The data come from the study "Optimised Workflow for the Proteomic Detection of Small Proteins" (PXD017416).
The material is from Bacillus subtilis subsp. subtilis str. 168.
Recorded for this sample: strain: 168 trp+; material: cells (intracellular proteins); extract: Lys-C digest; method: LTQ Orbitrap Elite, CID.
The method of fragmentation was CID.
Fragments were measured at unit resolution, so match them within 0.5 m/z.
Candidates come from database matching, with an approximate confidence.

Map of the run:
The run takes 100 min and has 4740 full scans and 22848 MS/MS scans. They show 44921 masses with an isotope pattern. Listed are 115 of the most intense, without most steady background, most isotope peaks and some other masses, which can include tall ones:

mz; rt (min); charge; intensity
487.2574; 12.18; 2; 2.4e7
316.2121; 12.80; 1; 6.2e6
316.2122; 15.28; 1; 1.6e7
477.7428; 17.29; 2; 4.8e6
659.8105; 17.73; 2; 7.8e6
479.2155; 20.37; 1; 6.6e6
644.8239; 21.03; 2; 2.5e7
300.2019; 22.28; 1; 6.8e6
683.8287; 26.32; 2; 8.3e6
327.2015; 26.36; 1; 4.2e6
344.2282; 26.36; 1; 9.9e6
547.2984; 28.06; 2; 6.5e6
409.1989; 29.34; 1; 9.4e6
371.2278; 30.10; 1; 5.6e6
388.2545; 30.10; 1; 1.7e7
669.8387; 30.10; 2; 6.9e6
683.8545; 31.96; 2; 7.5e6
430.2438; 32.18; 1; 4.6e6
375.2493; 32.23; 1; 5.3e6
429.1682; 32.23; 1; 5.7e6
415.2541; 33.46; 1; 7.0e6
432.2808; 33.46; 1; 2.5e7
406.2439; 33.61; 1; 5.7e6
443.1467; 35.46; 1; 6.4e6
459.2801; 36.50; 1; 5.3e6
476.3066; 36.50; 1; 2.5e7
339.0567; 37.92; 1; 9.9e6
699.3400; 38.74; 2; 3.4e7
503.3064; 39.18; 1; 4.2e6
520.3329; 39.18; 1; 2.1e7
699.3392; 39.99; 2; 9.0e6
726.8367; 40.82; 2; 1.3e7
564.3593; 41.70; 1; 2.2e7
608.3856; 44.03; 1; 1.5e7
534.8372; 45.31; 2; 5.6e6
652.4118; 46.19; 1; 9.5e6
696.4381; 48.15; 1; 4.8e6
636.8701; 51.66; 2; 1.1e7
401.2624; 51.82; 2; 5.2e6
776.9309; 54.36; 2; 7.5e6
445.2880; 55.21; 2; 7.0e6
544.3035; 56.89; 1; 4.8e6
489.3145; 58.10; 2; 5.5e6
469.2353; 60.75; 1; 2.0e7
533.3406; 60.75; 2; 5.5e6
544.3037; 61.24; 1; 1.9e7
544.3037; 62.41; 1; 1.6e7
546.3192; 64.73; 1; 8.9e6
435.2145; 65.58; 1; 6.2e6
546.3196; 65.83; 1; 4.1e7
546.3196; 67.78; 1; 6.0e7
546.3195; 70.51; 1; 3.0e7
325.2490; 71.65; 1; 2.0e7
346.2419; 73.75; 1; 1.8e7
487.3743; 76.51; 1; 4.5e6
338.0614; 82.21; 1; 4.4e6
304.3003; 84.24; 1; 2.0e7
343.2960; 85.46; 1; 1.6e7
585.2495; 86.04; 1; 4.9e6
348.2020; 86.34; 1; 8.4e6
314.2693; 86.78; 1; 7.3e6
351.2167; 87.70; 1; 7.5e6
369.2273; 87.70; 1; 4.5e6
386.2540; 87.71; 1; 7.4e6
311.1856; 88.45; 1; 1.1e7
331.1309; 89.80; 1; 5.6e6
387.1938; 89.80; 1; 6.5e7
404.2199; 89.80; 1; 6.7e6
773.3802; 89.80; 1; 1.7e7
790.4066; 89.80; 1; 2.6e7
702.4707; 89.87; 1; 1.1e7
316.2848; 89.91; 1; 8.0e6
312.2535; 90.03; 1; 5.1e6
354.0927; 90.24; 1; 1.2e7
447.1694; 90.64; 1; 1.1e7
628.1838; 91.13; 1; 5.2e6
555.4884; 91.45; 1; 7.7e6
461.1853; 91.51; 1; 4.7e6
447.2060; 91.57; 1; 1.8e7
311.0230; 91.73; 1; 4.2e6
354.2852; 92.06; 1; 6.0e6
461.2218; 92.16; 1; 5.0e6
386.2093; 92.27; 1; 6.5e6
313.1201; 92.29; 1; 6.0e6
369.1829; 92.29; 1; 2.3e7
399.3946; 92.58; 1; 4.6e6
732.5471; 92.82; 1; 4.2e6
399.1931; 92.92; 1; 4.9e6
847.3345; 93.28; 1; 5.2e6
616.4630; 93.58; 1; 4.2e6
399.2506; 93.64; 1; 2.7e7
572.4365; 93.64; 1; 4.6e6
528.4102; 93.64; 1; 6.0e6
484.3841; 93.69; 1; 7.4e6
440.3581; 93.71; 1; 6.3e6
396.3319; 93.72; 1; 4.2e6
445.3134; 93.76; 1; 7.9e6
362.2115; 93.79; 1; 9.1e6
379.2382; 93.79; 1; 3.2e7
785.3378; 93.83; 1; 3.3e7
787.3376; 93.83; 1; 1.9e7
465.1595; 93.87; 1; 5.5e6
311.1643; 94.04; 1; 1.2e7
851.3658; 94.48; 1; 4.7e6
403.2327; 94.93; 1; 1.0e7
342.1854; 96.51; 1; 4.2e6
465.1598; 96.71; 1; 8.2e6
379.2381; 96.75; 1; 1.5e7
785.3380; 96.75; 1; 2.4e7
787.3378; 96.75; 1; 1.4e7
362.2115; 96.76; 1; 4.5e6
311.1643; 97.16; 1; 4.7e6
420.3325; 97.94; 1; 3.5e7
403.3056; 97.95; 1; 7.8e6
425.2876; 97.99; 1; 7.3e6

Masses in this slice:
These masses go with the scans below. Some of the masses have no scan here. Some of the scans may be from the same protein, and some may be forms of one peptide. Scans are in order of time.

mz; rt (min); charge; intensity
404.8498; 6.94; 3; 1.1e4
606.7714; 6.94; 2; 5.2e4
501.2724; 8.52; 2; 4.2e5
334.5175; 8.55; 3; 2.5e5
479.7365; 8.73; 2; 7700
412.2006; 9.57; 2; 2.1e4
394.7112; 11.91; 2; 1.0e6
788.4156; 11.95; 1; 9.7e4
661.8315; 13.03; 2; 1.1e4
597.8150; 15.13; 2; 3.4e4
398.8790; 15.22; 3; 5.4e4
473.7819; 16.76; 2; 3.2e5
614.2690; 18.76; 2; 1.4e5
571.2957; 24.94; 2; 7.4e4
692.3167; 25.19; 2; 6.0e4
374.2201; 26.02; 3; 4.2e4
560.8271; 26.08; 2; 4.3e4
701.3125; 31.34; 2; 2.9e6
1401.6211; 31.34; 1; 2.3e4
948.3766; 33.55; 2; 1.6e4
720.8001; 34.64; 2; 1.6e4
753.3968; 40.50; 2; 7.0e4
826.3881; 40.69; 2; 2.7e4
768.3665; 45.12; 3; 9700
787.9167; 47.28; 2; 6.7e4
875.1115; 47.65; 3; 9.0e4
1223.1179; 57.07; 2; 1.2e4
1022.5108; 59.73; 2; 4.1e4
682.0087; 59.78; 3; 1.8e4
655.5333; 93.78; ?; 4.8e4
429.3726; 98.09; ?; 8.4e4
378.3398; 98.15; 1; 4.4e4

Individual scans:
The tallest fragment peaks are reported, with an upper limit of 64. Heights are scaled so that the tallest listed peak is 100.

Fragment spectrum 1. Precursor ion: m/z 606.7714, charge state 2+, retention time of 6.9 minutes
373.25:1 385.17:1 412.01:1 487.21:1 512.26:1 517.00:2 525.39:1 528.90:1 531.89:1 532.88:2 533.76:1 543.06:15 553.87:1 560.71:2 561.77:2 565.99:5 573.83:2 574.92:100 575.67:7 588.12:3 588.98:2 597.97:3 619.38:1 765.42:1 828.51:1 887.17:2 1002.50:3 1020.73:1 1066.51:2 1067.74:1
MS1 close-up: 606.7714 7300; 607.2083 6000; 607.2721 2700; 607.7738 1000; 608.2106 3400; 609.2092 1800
Assigned peaks:
| m/z | ion |
|---|---|
| 1066.51 | b9 |
| 597.97 | precursor-H2O^2+ |
Suggested sequence: RVESM[+15.9949]GM[+15.9949]QDK [very likely, 90%]
Source protein: Transcription termination/antitermination protein NusG (nusG, Q06795)

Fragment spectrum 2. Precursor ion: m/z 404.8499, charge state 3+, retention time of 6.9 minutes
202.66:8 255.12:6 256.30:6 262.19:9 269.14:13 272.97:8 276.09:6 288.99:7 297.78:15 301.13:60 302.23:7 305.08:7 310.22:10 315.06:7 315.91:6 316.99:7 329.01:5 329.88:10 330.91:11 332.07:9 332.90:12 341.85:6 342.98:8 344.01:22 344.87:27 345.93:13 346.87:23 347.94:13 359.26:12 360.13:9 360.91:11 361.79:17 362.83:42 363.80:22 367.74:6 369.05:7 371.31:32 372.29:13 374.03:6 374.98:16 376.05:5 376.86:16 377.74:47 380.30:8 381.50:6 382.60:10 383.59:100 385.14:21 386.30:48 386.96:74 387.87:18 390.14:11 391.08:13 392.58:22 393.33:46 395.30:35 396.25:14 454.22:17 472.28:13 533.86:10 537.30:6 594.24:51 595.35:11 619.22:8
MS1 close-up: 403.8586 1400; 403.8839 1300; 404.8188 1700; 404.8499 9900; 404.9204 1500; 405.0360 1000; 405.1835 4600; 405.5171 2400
Assigned peaks:
| m/z | ion |
|---|---|
| 262.19 | y2 |
| 390.14 | y3 |
| 537.30 | y4 |
| 594.24 | y5 |
| 297.78 | y5^2+ |
| 371.31 | y6^2+ |
| 385.14 | b3 |
| 472.28 | b4 |
| 619.22 | b5 |
| 310.22 | b5^2+ |
| 533.86 | b9^2+ |
| 454.22 | b4-H2O |
| 595.35 | y5 isotope |
Suggested sequence: RVESM[+15.9949]GM[+15.9949]QDK [near certain, 99%]
Source protein: Transcription termination/antitermination protein NusG (nusG, Q06795)

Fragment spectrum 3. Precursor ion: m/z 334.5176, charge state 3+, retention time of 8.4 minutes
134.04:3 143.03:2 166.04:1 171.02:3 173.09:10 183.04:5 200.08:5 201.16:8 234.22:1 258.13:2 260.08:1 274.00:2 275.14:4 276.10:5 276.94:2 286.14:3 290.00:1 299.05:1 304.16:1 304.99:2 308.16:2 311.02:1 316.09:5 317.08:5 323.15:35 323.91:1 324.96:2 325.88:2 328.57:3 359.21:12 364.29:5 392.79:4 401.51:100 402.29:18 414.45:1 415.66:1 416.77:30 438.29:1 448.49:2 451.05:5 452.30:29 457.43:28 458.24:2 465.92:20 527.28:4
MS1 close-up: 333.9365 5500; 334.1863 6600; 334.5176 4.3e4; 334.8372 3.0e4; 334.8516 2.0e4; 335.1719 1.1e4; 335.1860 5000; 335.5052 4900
Assigned peaks:
| m/z | ion |
|---|---|
| 275.14 | y2 |
| 401.51 | y8^2+ |
| 465.92 | y9^2+ |
| 200.08 | b2 |
| 183.04 | b2-NH3 |
Suggested sequence: AQGAEKAAQK [near certain, 99%]
Source protein: Probable acyl-CoA dehydrogenase (fadE, O32176)

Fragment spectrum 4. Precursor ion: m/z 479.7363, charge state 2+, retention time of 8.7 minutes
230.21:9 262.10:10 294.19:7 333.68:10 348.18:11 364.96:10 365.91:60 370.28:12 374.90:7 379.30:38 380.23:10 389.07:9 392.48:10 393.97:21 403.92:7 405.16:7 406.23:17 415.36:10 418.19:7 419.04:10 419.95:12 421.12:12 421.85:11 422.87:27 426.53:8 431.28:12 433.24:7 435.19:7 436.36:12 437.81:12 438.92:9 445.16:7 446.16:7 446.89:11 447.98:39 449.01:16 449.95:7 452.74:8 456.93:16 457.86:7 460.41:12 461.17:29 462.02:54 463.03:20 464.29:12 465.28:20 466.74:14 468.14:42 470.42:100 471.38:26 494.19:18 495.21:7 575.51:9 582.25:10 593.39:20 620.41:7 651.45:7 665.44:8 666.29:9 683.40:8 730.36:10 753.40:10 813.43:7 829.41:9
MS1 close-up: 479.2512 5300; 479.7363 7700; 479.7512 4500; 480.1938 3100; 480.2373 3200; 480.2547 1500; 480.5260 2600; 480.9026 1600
Assigned peaks:
| m/z | ion |
|---|---|
| 294.19 | y2 |
| 494.19 | y4 |
| 593.39 | y5 |
| 730.36 | y6 |
| 465.28 | b4 |
| 665.44 | b6 |
| 405.16 | y3-H2O |
| 348.18 | b3-H2O |
| 365.91 | y6^2+ or b3 |
| 470.42 | precursor-H2O^2+ |
| 495.21 | y4 isotope |
Suggested sequence: VEHVAEM[+15.9949]K [near certain, 99%]
Source protein: Homoserine kinase (thrB, P04948)

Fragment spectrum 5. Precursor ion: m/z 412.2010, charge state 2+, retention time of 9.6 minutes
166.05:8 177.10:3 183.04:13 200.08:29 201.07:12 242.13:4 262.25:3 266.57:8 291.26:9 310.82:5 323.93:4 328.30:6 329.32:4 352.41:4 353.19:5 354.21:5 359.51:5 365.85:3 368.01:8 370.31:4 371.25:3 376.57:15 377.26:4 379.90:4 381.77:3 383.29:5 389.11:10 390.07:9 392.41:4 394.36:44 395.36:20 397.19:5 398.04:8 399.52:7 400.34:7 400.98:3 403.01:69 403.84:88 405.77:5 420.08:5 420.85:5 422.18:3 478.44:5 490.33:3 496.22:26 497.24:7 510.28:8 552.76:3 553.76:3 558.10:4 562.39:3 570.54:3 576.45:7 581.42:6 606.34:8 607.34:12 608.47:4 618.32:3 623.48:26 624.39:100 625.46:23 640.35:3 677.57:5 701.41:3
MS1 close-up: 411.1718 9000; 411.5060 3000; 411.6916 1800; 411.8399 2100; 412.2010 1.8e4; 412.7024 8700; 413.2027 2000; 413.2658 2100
Assigned peaks:
| m/z | ion |
|---|---|
| 262.25 | y2 |
| 496.22 | y4 |
| 624.39 | y5 |
| 376.57 | y6^2+ |
| 200.08 | b2 |
| 328.30 | b3 |
| 562.39 | b5 |
| 606.34 | y5-H2O |
| 607.34 | y5-NH3 |
| 183.04 | b2-NH3 |
| 397.19 | b4-H2O |
| 403.01 | precursor-H2O^2+ |
| 497.24 | y4 isotope |
| 608.47 | y5-NH3 isotope |
| 625.46 | y5 isotope |
Suggested sequence: AQQSFDK [near certain, 98%]
Source protein: Dihydrolipoyllysine-residue succinyltransferase component of 2-oxoglutarate dehydrogenase complex (odhB, P16263)

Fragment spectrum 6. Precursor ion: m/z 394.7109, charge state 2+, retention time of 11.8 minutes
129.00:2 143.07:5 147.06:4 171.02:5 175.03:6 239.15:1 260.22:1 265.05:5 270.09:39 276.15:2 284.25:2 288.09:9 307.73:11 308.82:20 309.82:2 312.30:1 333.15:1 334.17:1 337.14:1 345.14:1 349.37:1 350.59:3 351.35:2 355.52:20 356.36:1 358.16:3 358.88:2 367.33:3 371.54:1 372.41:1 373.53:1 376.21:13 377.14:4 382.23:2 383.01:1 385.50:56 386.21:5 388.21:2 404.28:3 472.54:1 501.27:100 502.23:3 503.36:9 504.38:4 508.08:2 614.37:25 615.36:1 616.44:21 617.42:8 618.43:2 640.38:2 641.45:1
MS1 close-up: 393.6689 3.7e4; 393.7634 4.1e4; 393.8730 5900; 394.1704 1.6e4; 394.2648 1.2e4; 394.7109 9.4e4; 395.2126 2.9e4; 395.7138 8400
Assigned peaks:
| m/z | ion |
|---|---|
| 404.28 | y4 |
| 501.27 | y5 |
| 614.37 | y6 |
| 307.73 | y6^2+ |
| 175.03 | b2 |
| 288.09 | b3 |
| 270.09 | b3-H2O |
| 367.33 | b4-H2O |
| 385.50 | precursor-H2O^2+ |
| 502.23 | y5 isotope |
| 615.36 | y6 isotope |
Suggested sequence: SSIPAADK [near certain, 99%]
Source protein: Triosephosphate isomerase (tpiA, P27876)

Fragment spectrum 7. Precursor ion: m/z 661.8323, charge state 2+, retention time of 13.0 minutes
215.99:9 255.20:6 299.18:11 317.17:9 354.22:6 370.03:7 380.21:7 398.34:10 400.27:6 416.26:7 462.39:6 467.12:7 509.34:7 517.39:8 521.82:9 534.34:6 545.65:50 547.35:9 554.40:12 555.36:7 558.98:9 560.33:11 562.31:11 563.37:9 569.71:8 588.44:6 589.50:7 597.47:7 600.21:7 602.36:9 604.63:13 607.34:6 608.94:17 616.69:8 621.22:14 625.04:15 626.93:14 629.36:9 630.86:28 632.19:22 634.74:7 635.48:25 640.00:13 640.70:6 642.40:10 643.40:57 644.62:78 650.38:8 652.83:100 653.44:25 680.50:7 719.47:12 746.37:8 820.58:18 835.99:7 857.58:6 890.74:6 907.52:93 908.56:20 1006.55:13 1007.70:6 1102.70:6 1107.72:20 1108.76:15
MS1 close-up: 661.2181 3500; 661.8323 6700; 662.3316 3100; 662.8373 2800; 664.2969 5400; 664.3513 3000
Assigned peaks:
| m/z | ion |
|---|---|
| 719.47 | y7 |
| 820.58 | y8 |
| 907.52 | y9 |
| 1107.72 | y11 |
| 554.40 | y11^2+ |
| 215.99 | b2 |
| 416.26 | b4 |
| 588.44 | y6-NH3 |
| 545.65 | y11-H2O^2+ |
| 299.18 | b3-H2O |
| 398.34 | b4-H2O |
| 1102.70 | b11-NH3 |
| 317.17 | b3 or y3 |
| 1006.55 | b10 or y10 |
| 652.83 | precursor-H2O^2+ |
| 908.56 | y9 isotope |
| 1108.76 | y11 isotope |
Suggested sequence: TNTVSTNNSSLGK [near certain, 99%]
Source protein: FlaA locus uncharacterized protein YlxG (ylxG, P23455)

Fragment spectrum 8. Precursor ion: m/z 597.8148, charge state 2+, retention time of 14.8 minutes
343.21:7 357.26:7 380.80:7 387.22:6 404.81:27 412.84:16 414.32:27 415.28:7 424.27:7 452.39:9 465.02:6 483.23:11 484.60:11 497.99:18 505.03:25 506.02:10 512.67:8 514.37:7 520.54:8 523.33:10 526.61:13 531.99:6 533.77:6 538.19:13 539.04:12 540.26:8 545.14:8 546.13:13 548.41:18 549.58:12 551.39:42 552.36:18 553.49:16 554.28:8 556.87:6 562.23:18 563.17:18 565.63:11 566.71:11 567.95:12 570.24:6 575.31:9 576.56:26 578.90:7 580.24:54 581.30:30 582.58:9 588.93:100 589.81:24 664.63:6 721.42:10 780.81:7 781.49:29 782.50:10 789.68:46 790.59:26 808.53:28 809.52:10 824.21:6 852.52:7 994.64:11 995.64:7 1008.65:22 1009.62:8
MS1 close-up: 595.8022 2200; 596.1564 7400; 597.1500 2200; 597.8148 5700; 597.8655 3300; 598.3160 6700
Assigned peaks:
| m/z | ion |
|---|---|
| 343.21 | y3 |
| 414.32 | y4 |
| 551.39 | y5 |
| 721.42 | y7 |
| 808.53 | y8 |
| 404.81 | y8^2+ |
| 994.64 | y10 |
| 497.99 | y10^2+ |
| 548.41 | y11^2+ |
| 387.22 | b4 |
| 781.49 | b8 |
| 852.52 | b9 |
| 1008.65 | b10 |
| 588.93 | precursor-H2O^2+ |
| 415.28 | y4 isotope |
| 552.36 | y5 isotope |
| 782.50 | b8 isotope |
| 809.52 | y8 isotope |
| 995.64 | y10 isotope |
| 1009.62 | b10 isotope |
Suggested sequence: VTADSGIHARPA [near certain, 99%]
Source protein: Phosphocarrier protein HPr (ptsH, P08877)

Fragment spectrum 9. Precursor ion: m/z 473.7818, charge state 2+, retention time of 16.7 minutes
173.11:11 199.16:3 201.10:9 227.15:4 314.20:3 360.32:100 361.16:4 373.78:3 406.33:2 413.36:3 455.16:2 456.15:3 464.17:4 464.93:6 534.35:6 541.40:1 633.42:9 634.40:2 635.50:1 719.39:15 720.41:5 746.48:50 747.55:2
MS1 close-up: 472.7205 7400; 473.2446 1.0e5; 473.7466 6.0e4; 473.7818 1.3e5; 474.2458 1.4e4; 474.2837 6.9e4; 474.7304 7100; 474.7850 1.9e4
Assigned peaks:
| m/z | ion |
|---|---|
| 406.33 | y4 |
| 534.35 | y5 |
| 633.42 | y6 |
| 746.48 | y7 |
| 373.78 | y7^2+ |
| 201.10 | b2 |
| 314.20 | b3 |
| 413.36 | b4 |
| 541.40 | b5 |
| 173.11 | a2 |
| 464.93 | precursor-H2O^2+ |
| 634.40 | y6 isotope |
| 747.55 | y7 isotope |
Suggested sequence: TVLVQTASK [near certain, 99%]
Source protein: Phosphocarrier protein HPr (ptsH, P08877)

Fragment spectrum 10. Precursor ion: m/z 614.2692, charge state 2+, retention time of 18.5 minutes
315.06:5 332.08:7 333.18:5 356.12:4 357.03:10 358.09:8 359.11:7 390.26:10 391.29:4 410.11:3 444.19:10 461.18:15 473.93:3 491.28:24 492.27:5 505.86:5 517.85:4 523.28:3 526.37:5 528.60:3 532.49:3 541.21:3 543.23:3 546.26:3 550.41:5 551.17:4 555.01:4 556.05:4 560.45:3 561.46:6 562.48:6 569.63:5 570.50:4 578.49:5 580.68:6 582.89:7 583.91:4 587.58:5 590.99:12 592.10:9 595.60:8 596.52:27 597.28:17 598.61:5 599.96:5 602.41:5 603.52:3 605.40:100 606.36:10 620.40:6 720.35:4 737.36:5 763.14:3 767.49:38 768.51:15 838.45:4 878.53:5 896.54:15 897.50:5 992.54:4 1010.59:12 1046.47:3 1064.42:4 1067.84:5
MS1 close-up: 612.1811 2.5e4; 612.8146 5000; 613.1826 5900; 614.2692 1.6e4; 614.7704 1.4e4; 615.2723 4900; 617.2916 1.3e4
Assigned peaks:
| m/z | ion |
|---|---|
| 390.26 | y4 |
| 491.28 | y5 |
| 620.40 | y6 |
| 767.49 | y7 |
| 896.54 | y8 |
| 1010.59 | y9 |
| 332.08 | b3 |
| 461.18 | b4 |
| 737.36 | b6 |
| 838.45 | b7 |
| 602.41 | y6-H2O |
| 992.54 | y9-H2O |
| 315.06 | b3-NH3 |
| 444.19 | b4-NH3 |
| 720.35 | b6-NH3 |
| 1064.42 | b10-NH3 |
| 605.40 | precursor-H2O^2+ |
| 391.29 | y4 isotope |
| 492.27 | y5 isotope |
| 768.51 | y7 isotope |
| 897.50 | y8 isotope |
Suggested sequence: C[+57.0215]GNEFETGSVK [near certain, 99%]
Source protein: Large ribosomal subunit protein bL31 (rpmE, Q03223)

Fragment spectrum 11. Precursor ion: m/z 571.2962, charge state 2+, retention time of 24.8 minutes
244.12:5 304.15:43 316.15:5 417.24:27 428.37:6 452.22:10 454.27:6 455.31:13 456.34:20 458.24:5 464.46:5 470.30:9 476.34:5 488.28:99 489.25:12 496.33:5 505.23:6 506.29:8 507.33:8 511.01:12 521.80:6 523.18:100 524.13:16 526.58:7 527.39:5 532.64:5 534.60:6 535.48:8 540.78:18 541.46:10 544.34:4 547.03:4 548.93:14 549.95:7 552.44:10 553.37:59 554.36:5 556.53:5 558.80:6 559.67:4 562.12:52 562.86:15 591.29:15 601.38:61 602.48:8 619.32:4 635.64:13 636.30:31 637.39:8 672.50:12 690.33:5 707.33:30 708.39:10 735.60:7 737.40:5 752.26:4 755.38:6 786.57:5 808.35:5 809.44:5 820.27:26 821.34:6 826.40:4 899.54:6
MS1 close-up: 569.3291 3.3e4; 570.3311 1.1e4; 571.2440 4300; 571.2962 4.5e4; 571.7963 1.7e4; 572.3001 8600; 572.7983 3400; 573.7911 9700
Assigned peaks:
| m/z | ion |
|---|---|
| 304.15 | y2 |
| 417.24 | y3 |
| 488.28 | y4 |
| 601.38 | y5 |
| 672.50 | y6 |
| 786.57 | y7 |
| 458.24 | y8^2+ |
| 452.22 | b4-H2O |
| 523.18 | b5-H2O |
| 636.30 | b6-H2O |
| 707.33 | b7-H2O |
| 470.30 | y4-H2O or b4 |
| 562.12 | precursor-H2O^2+ |
| 489.25 | y4 isotope |
| 524.13 | b5-H2O isotope |
| 602.48 | y5 isotope |
| 708.39 | b7-H2O isotope |
Suggested sequence: EPENAIAIER [near certain, 99%]
Source protein: Peptide deformylase 2 (defB, Q45495)

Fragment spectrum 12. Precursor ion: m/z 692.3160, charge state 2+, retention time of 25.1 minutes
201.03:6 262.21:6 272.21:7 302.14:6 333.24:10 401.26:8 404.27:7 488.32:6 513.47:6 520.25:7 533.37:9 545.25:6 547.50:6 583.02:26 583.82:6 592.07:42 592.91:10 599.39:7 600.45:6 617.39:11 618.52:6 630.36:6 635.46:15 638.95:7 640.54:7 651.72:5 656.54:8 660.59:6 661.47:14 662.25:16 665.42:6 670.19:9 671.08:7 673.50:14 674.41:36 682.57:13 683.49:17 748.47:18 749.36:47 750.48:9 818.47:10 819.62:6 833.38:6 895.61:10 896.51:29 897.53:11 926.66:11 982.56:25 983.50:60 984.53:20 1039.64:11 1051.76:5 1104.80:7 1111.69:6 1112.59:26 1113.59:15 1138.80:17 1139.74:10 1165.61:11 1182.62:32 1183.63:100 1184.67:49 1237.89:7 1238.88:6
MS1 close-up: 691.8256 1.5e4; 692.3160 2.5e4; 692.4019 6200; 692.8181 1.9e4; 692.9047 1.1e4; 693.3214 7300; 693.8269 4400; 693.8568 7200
Assigned peaks:
| m/z | ion |
|---|---|
| 262.21 | y2 |
| 333.24 | y3 |
| 404.27 | y4 |
| 533.37 | y5 |
| 662.25 | y6 |
| 749.36 | y7 |
| 896.51 | y8 |
| 983.50 | y9 |
| 1112.59 | y10 |
| 1183.63 | y11 |
| 592.07 | y11^2+ |
| 272.21 | b3 |
| 401.26 | b4 |
| 488.32 | b5 |
| 635.46 | b6 |
| 1165.61 | y11-H2O |
| 617.39 | b6-H2O |
| 833.38 | b8-H2O |
| 683.49 | precursor-H2O^2+ |
| 618.52 | b6-H2O isotope |
| 750.48 | y7 isotope |
| 897.53 | y8 isotope |
| 984.53 | y9 isotope |
| 1113.59 | y10 isotope |
| 1184.67 | y11 isotope |
Suggested sequence: TVAESFSQ[+0.9840]EAADK [near certain, 98%]
Source protein: Triosephosphate isomerase (tpiA, P27876)

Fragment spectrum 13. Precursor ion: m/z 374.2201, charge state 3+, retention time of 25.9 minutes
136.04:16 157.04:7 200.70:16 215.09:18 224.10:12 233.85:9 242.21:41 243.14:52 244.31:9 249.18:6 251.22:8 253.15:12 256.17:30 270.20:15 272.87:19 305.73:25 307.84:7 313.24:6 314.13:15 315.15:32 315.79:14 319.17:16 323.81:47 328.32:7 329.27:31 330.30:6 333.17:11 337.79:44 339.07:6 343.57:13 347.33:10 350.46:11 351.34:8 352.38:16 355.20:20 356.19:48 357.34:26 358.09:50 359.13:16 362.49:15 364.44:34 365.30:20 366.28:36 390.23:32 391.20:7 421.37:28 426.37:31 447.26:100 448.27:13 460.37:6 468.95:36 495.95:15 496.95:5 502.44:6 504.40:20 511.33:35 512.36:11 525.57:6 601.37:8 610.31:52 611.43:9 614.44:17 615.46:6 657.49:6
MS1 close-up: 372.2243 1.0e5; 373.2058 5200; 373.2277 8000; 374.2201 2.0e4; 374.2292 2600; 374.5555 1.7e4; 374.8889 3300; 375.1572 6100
Assigned peaks:
| m/z | ion |
|---|---|
| 333.17 | y3 |
| 390.23 | y4 |
| 447.26 | y5 |
| 224.10 | y5^2+ |
| 610.31 | y6 |
| 305.73 | y6^2+ |
| 426.37 | y8^2+ |
| 504.40 | y9^2+ |
| 270.20 | b2 |
| 511.33 | b4 |
| 256.17 | b4^2+ |
| 337.79 | b5^2+ |
| 366.28 | b6^2+ |
| 253.15 | b2-NH3 |
| 242.21 | a2 |
| 355.20 | a3 |
| 136.04 | immonium Y |
| 391.20 | y4 isotope |
| 448.27 | y5 isotope |
| 512.36 | b4 isotope |
| 611.43 | y6 isotope |
Suggested sequence: LRIQYGGSVK [near certain, 99%]
Source protein: Triosephosphate isomerase (tpiA, P27876)

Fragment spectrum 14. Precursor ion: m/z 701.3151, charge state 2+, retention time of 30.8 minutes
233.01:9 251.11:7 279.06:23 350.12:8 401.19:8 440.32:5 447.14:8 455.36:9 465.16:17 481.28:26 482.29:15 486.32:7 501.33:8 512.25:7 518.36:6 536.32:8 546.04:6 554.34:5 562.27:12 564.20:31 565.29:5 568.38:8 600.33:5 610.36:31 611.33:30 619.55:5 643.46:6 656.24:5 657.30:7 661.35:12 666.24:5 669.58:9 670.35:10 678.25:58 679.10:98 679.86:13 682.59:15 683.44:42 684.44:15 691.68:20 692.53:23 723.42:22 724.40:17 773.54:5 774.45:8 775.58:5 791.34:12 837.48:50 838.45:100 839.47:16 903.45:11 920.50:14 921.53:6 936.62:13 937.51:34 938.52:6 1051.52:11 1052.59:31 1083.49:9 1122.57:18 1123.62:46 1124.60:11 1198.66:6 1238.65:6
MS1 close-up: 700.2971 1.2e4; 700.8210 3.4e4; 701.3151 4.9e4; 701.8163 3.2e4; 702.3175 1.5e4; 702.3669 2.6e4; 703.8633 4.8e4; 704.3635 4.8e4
Assigned peaks:
| m/z | ion |
|---|---|
| 482.29 | y4 |
| 611.33 | y5 |
| 724.40 | y6 |
| 838.45 | y7 |
| 937.51 | y8 |
| 1052.59 | y9 |
| 1123.62 | y10 |
| 562.27 | y10^2+ |
| 1238.65 | y11 |
| 279.06 | b2 |
| 350.12 | b3 |
| 465.16 | b4 |
| 564.20 | b5 |
| 678.25 | b6 |
| 791.34 | b7 |
| 920.50 | b8 |
| 1083.49 | b9 |
| 1198.66 | b10 |
| 447.14 | b4-H2O |
| 661.35 | b6-NH3 |
| 773.54 | b7-H2O |
| 774.45 | b7-NH3 |
| 903.45 | b8-NH3 |
| 251.11 | a2 |
| 536.32 | a5 |
| 692.53 | precursor-H2O^2+ |
| 565.29 | b5 isotope |
| 839.47 | y7 isotope |
| 921.53 | b8 isotope |
| 938.52 | y8 isotope |
| 1124.60 | y10 isotope |
Suggested sequence: YDADVNLEYN[+0.9840]GK [near certain, 99%]
Source protein: Phosphocarrier protein HPr (ptsH, P08877)

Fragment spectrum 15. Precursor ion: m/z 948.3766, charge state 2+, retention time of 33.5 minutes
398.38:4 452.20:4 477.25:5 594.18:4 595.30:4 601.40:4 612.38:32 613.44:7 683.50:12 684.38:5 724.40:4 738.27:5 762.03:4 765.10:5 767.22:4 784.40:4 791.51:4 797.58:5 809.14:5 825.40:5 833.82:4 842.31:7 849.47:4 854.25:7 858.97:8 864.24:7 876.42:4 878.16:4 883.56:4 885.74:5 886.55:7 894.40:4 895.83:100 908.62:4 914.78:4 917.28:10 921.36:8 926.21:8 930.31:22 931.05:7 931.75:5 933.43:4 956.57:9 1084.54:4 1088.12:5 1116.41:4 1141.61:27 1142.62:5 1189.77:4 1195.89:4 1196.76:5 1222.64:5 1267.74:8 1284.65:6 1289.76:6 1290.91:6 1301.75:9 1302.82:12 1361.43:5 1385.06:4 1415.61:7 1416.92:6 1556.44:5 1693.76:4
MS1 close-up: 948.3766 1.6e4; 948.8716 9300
Assigned peaks:
| m/z | ion |
|---|---|
| 452.20 | y4 |
| 612.38 | y5 |
| 683.50 | y6 |
| 956.57 | y8 |
| 1084.54 | y9 |
| 1141.61 | y10 |
| 1301.75 | y11 |
| 1415.61 | y12 |
| 738.27 | b6-NH3 |
| 1267.74 | b11-NH3 |
| 784.40 | a7 |
| 613.44 | y5 isotope |
| 684.38 | y6 isotope |
| 1142.62 | y10 isotope |
Suggested sequence: YDDSNC[+57.0215]GQC[+57.0215]LAC[+57.0215]FTGK [very likely, 90%]
Source protein: Amidophosphoribosyltransferase (purF, P00497)

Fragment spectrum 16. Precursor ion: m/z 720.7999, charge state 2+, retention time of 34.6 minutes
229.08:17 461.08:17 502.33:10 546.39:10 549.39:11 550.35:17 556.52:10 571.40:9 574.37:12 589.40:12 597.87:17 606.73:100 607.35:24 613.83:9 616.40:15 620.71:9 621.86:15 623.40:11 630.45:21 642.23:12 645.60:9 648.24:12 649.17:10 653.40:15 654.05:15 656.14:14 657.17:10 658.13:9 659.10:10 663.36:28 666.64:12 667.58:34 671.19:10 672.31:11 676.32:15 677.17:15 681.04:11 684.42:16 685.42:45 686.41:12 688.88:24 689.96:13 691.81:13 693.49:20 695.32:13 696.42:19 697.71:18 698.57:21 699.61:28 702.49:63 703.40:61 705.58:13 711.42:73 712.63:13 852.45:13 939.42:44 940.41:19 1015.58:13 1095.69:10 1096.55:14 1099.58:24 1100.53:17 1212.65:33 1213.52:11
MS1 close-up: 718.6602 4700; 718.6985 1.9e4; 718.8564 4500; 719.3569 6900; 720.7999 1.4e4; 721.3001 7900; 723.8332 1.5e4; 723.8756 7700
Assigned peaks:
| m/z | ion |
|---|---|
| 852.45 | y6 |
| 939.42 | y7 |
| 1099.58 | y8 |
| 550.35 | y8^2+ |
| 1212.65 | y9 |
| 606.73 | y9^2+ |
| 229.08 | b2 |
| 502.33 | b4 |
| 589.40 | b5 |
| 1015.58 | b8 |
| 571.40 | b5-H2O |
| 711.42 | precursor-H2O^2+ |
| 940.41 | y7 isotope |
| 1100.53 | y8 isotope |
| 1213.52 | y9 isotope |
Suggested sequence: VEIC[+57.0215]SEC[+57.0215]HPFY [near certain, 99%]
Source protein: Large ribosomal subunit protein bL31 (rpmE, Q03223)

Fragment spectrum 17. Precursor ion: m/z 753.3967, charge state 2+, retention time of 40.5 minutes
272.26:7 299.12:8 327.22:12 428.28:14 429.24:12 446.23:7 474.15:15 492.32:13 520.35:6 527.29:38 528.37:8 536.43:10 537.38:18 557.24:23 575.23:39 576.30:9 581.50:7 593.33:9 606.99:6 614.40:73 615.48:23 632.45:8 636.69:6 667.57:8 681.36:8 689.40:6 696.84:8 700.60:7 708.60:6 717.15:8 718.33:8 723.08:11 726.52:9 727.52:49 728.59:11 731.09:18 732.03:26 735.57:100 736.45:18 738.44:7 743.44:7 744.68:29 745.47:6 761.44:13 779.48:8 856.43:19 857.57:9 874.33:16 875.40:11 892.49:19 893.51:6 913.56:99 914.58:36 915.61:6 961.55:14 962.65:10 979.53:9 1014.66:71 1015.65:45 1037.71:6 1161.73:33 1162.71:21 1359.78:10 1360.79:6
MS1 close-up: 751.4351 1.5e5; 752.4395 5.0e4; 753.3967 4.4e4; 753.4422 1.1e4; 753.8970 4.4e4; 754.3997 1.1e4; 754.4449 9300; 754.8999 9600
Assigned peaks:
| m/z | ion |
|---|---|
| 527.29 | y5 |
| 614.40 | y6 |
| 727.52 | y7 |
| 856.43 | y8 |
| 913.56 | y9 |
| 1014.66 | y10 |
| 1161.73 | y11 |
| 581.50 | y11^2+ |
| 492.32 | b5 |
| 593.33 | b6 |
| 779.48 | b8 |
| 892.49 | b9 |
| 979.53 | b10 |
| 327.22 | b4-H2O |
| 474.15 | b5-H2O |
| 575.23 | b6-H2O |
| 632.45 | b7-H2O |
| 761.44 | b8-H2O |
| 961.55 | b10-H2O |
| 1359.78 | b14 or y14-NH3 |
| 744.68 | precursor-H2O^2+ |
| 528.37 | y5 isotope |
| 576.30 | b6-H2O isotope |
| 615.48 | y6 isotope |
| 728.59 | y7 isotope |
| 857.57 | y8 isotope |
| 893.51 | b9 isotope |
| 914.58 | y9 isotope |
| 962.65 | b10-H2O isotope |
| 1015.65 | y10 isotope |
| 1162.71 | y11 isotope |
Suggested sequence: ESGAFTGEISPVALK [near certain, 99%]
Source protein: Triosephosphate isomerase (tpiA, P27876)

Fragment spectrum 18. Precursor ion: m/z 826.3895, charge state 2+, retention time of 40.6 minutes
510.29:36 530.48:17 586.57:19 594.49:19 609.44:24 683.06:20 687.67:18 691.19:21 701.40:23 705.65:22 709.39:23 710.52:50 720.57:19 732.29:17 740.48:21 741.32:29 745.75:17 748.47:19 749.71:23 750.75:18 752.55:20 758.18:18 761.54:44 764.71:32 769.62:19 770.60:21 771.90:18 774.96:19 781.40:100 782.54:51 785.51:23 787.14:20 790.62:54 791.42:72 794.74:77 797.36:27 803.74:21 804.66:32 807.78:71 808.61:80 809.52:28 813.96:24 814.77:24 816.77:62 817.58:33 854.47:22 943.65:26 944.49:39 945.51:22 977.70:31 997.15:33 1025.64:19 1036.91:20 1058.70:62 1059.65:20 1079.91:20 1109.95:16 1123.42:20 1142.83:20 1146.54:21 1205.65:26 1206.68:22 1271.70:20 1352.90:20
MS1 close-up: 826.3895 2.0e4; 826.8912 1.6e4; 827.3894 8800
Assigned peaks:
| m/z | ion |
|---|---|
| 510.29 | y4 |
| 609.44 | y5 |
| 710.52 | y6 |
| 781.40 | y7 |
| 944.49 | y8 |
| 1058.70 | y9 |
| 1205.65 | y10 |
| 1271.70 | b11 |
| 691.19 | b6-NH3 |
| 854.47 | b7-NH3 |
| 1025.64 | b9-H2O |
| 594.49 | b5 or y10-H2O^2+ |
| 782.54 | y7 isotope |
| 945.51 | y8 isotope |
| 1059.65 | y9 isotope |
| 1206.68 | y10 isotope |
Suggested sequence: IGEFM[+15.9949]NYATVESFK [near certain, 99%]
Source protein: Post-transcriptional regulator ComN (comN, O32049)

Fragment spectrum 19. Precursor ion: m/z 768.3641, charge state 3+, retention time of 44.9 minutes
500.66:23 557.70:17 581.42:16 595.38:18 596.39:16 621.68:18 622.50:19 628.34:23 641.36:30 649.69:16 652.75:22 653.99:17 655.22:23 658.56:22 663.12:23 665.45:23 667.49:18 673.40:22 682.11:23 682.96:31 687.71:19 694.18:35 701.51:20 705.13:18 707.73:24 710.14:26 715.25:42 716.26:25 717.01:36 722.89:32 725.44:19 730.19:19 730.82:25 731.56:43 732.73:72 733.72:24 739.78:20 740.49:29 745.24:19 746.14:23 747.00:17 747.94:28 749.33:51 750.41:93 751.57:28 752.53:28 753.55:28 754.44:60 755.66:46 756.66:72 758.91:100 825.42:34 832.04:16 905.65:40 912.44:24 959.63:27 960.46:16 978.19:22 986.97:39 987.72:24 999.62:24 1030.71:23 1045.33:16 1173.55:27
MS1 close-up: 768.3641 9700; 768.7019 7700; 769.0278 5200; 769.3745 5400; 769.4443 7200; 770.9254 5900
Assigned peaks:
| m/z | ion |
|---|---|
| 641.36 | y5 |
| 754.44 | y6 |
| 825.42 | y7 |
| 912.44 | y8 |
| 999.62 | y9 |
| 557.70 | y11^2+ |
| 987.72 | y18^2+ |
| 1045.33 | y19^2+ |
| 959.63 | b8 |
| 1030.71 | b9 |
| 832.04 | b16^2+ |
| 905.65 | b17^2+ |
| 986.97 | b18^2+ |
| 960.46 | b8 isotope |
Suggested sequence: TIDHVFFVAC[+57.0215]GGSSAIM[+15.9949]YPSK [near certain, 99%]
Source protein: Fructosamine deglycase FrlB (frlB, O32157)

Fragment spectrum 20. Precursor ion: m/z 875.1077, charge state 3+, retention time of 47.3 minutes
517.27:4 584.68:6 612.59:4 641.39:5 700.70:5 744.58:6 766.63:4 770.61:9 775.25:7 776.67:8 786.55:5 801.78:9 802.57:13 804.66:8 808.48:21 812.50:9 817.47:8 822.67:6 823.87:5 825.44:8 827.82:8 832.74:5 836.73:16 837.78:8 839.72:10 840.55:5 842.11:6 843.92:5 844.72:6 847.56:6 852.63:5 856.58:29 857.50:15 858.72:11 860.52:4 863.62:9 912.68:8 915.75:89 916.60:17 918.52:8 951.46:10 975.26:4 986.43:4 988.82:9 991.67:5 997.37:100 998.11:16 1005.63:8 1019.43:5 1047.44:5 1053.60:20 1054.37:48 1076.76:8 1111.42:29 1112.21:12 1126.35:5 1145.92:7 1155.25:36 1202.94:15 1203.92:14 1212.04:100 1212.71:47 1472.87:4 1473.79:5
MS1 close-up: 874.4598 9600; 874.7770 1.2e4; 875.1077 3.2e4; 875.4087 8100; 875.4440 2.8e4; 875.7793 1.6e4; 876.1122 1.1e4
Assigned peaks:
| m/z | ion |
|---|---|
| 641.39 | y11^2+ |
| 836.73 | y14^2+ |
| 915.75 | y16^2+ |
| 997.37 | y17^2+ |
| 1054.37 | y18^2+ |
| 1111.42 | y19^2+ |
| 1155.25 | y20^2+ |
| 1212.04 | y21^2+ |
| 808.48 | y21^3+ |
| 517.27 | b5 |
| 951.46 | b9 |
| 918.52 | b16-H2O^2+ |
Suggested sequence: SINSDLYSAN[+0.9840]EFIQRNPVQLGEK [toss-up, 55%]; or SINSDLYSANEFIQRN[+0.9840]PVQLGEK [long shot, 15%]; or SINSDLYSANEFIQ[+0.9840]RNPVQLGEK [long shot, 10%]; or SINSDLYSANEFIQRNPVQ[+0.9840]LGEK [long shot, 5%]
Positional isomers that this scan does not fully resolve.
Source protein: Fructosamine deglycase FrlB (frlB, O32157)

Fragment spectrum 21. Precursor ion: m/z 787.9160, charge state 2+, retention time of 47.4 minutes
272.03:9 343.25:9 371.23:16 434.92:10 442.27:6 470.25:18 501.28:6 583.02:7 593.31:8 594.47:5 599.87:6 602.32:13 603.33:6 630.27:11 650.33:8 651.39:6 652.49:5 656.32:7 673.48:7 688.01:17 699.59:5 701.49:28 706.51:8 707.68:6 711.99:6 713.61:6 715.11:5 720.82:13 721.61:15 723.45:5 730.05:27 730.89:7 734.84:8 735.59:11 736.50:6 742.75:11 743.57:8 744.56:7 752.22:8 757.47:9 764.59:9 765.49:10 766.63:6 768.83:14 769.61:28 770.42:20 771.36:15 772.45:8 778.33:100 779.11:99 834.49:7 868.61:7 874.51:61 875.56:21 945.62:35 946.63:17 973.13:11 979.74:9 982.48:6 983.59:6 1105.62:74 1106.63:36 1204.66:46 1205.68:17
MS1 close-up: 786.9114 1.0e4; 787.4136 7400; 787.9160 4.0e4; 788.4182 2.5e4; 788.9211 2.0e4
Assigned peaks:
| m/z | ion |
|---|---|
| 593.31 | y4 |
| 706.51 | y5 |
| 874.51 | y7 |
| 945.62 | y8 |
| 1105.62 | y9 |
| 1204.66 | y10 |
| 688.01 | y12^2+ |
| 272.03 | b3 |
| 371.23 | b4 |
| 470.25 | b5 |
| 630.27 | b6 |
| 701.49 | b7 |
| 982.48 | b10 |
| 343.25 | a4 |
| 442.27 | a5 |
| 602.32 | a6 |
| 875.56 | y7 isotope |
| 946.63 | y8 isotope |
| 1106.63 | y9 isotope |
| 1205.68 | y10 isotope |
Suggested sequence: AEAVVC[+57.0215]APALFLE[+57.0215]K [likely, 65%]
Source protein: Triosephosphate isomerase (tpiA, P27876), if the peptide is right

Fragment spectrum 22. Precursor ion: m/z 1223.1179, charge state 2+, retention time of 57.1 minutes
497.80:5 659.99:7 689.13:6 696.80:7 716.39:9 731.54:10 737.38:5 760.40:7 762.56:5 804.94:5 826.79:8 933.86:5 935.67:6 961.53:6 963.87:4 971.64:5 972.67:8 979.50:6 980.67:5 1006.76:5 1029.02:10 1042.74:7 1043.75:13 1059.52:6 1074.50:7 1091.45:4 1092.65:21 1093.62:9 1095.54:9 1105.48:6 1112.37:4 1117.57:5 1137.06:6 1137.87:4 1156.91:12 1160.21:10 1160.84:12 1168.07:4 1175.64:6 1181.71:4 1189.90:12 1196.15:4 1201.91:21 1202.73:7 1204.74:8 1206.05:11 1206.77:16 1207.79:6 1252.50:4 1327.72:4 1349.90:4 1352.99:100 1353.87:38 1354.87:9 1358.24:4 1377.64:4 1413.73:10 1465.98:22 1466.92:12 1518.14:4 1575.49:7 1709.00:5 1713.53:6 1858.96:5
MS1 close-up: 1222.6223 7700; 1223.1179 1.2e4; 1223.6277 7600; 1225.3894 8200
Assigned peaks:
| m/z | ion |
|---|---|
| 731.54 | y7 |
| 1042.74 | y10 |
| 1156.91 | y11 |
| 1352.99 | y13 |
| 1465.98 | y14 |
| 737.38 | b7 |
| 979.50 | b9 |
| 1092.65 | b10 |
| 1189.90 | b11 |
| 961.53 | b9-H2O |
| 980.67 | b9 isotope |
| 1093.62 | b10 isotope |
| 1353.87 | y13 isotope |
| 1466.92 | y14 isotope |
Suggested sequence: AMQDAGYEIIPVNPTIDEALGVK selected as M+1 [toss-up, 50%]
Source protein: Uncharacterized protein YneT (yneT, Q45065), if the peptide is right

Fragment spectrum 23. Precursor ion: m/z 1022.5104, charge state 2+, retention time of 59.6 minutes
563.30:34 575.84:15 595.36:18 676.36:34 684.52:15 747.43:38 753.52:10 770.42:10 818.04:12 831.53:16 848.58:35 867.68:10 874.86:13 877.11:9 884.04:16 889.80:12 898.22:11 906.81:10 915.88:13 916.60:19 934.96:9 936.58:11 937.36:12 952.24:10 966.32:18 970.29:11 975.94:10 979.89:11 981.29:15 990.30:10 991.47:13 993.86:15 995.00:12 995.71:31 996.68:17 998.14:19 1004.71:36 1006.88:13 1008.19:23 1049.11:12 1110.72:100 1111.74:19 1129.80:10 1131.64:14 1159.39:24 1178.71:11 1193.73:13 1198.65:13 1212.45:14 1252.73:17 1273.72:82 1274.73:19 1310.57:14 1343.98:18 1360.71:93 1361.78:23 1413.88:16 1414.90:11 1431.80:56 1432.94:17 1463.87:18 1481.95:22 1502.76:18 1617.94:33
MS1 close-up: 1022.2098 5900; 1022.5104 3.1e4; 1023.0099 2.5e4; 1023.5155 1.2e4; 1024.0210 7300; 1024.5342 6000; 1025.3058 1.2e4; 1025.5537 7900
Assigned peaks:
| m/z | ion |
|---|---|
| 563.30 | y5 |
| 676.36 | y6 |
| 747.43 | y7 |
| 848.58 | y8 |
| 995.71 | y9 |
| 1110.72 | y10 |
| 1273.72 | y11 |
| 1360.71 | y12 |
| 1431.80 | y13 |
| 1502.76 | y14 |
| 1617.94 | y15 |
| 966.32 | y18^2+ |
| 684.52 | b7 |
| 1481.95 | b14 |
| 831.53 | y8-NH3 |
| 595.36 | b6-H2O |
| 753.52 | b8-H2O |
| 916.60 | b9-H2O |
| 1178.71 | b11-H2O |
| 1463.87 | b14-H2O |
| 996.68 | y9 isotope |
| 1111.74 | y10 isotope |
| 1274.73 | y11 isotope |
| 1361.78 | y12 isotope |
| 1432.94 | y13 isotope |
Suggested sequence: LTVLDAASYDFTAIDDSVK [near certain, 99%]
Source protein: Fructosamine deglycase FrlB (frlB, O32157)

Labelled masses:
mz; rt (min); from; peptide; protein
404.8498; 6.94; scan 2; RVESM[+15.9949]GM[+15.9949]QDK; nusG
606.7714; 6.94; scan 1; RVESM[+15.9949]GM[+15.9949]QDK; nusG
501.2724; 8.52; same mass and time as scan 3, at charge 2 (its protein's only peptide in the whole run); AQGAEKAAQK; fadE (rests on one peptide)
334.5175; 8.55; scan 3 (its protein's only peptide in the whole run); AQGAEKAAQK; fadE (rests on one peptide)
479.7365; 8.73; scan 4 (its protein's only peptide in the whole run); VEHVAEM[+15.9949]K; thrB (rests on one peptide)
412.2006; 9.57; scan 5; AQQSFDK; odhB
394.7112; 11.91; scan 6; SSIPAADK; tpiA
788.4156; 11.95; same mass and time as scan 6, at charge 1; SSIPAADK; tpiA
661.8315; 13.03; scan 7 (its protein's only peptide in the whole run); TNTVSTNNSSLGK; ylxG (rests on one peptide)
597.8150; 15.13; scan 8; VTADSGIHARPA; ptsH
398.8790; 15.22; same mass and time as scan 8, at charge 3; VTADSGIHARPA; ptsH
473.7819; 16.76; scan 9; TVLVQTASK; ptsH
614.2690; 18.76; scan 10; C[+57.0215]GNEFETGSVK; rpmE
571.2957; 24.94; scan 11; EPENAIAIER; defB
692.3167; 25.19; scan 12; TVAESFSQ[+0.9840]EAADK; tpiA
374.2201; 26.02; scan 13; LRIQYGGSVK; tpiA
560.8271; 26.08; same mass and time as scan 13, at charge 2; LRIQYGGSVK; tpiA
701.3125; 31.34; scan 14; YDADVNLEYN[+0.9840]GK; ptsH
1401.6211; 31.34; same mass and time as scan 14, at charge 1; YDADVNLEYN[+0.9840]GK; ptsH
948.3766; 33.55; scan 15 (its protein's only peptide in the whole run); YDDSNC[+57.0215]GQC[+57.0215]LAC[+57.0215]FTGK; purF (rests on one peptide)
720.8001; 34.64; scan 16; VEIC[+57.0215]SEC[+57.0215]HPFY; rpmE
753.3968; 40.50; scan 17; ESGAFTGEISPVALK; tpiA
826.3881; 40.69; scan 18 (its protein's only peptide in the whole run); IGEFM[+15.9949]NYATVESFK; comN (rests on one peptide)
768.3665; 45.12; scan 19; TIDHVFFVAC[+57.0215]GGSSAIM[+15.9949]YPSK; frlB
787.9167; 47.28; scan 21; AEAVVC[+57.0215]APALFLE[+57.0215]K (uncertain); tpiA, if the peptide is right
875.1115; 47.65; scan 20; SINSDLYSAN[+0.9840]EFIQRNPVQLGEK (site uncertain); frlB
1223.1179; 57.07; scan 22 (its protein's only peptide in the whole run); AMQDAGYEIIPVNPTIDEALGVK selected as M+1 (only a guess); yneT, if the peptide is right (rests on one peptide)
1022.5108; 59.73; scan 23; LTVLDAASYDFTAIDDSVK; frlB
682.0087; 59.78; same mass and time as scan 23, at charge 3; LTVLDAASYDFTAIDDSVK; frlB
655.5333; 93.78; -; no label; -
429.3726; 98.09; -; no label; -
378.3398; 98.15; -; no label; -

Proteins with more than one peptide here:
- Scans 6, 12, 13 and 17: 4 peptides of Triosephosphate isomerase (tpiA, P27876). These scans cover residues 28-35, 70-84 and 193-215 of its 253 residues. Scan 21 may belong here too.
- Scans 8, 9 and 14: 3 peptides of Phosphocarrier protein HPr (ptsH, P08877). These scans cover residues 8-40 of its 88 residues.
- Scans 10 and 16: 2 peptides of Large ribosomal subunit protein bL31 (rpmE, Q03223). These scans cover residues 18-28 and 33-43 of its 66 residues.
- Scans 19, 20 and 23: 3 peptides of Fructosamine deglycase FrlB (frlB, O32157). These scans cover residues 23-43, 52-74 and 272-290 of its 328 residues.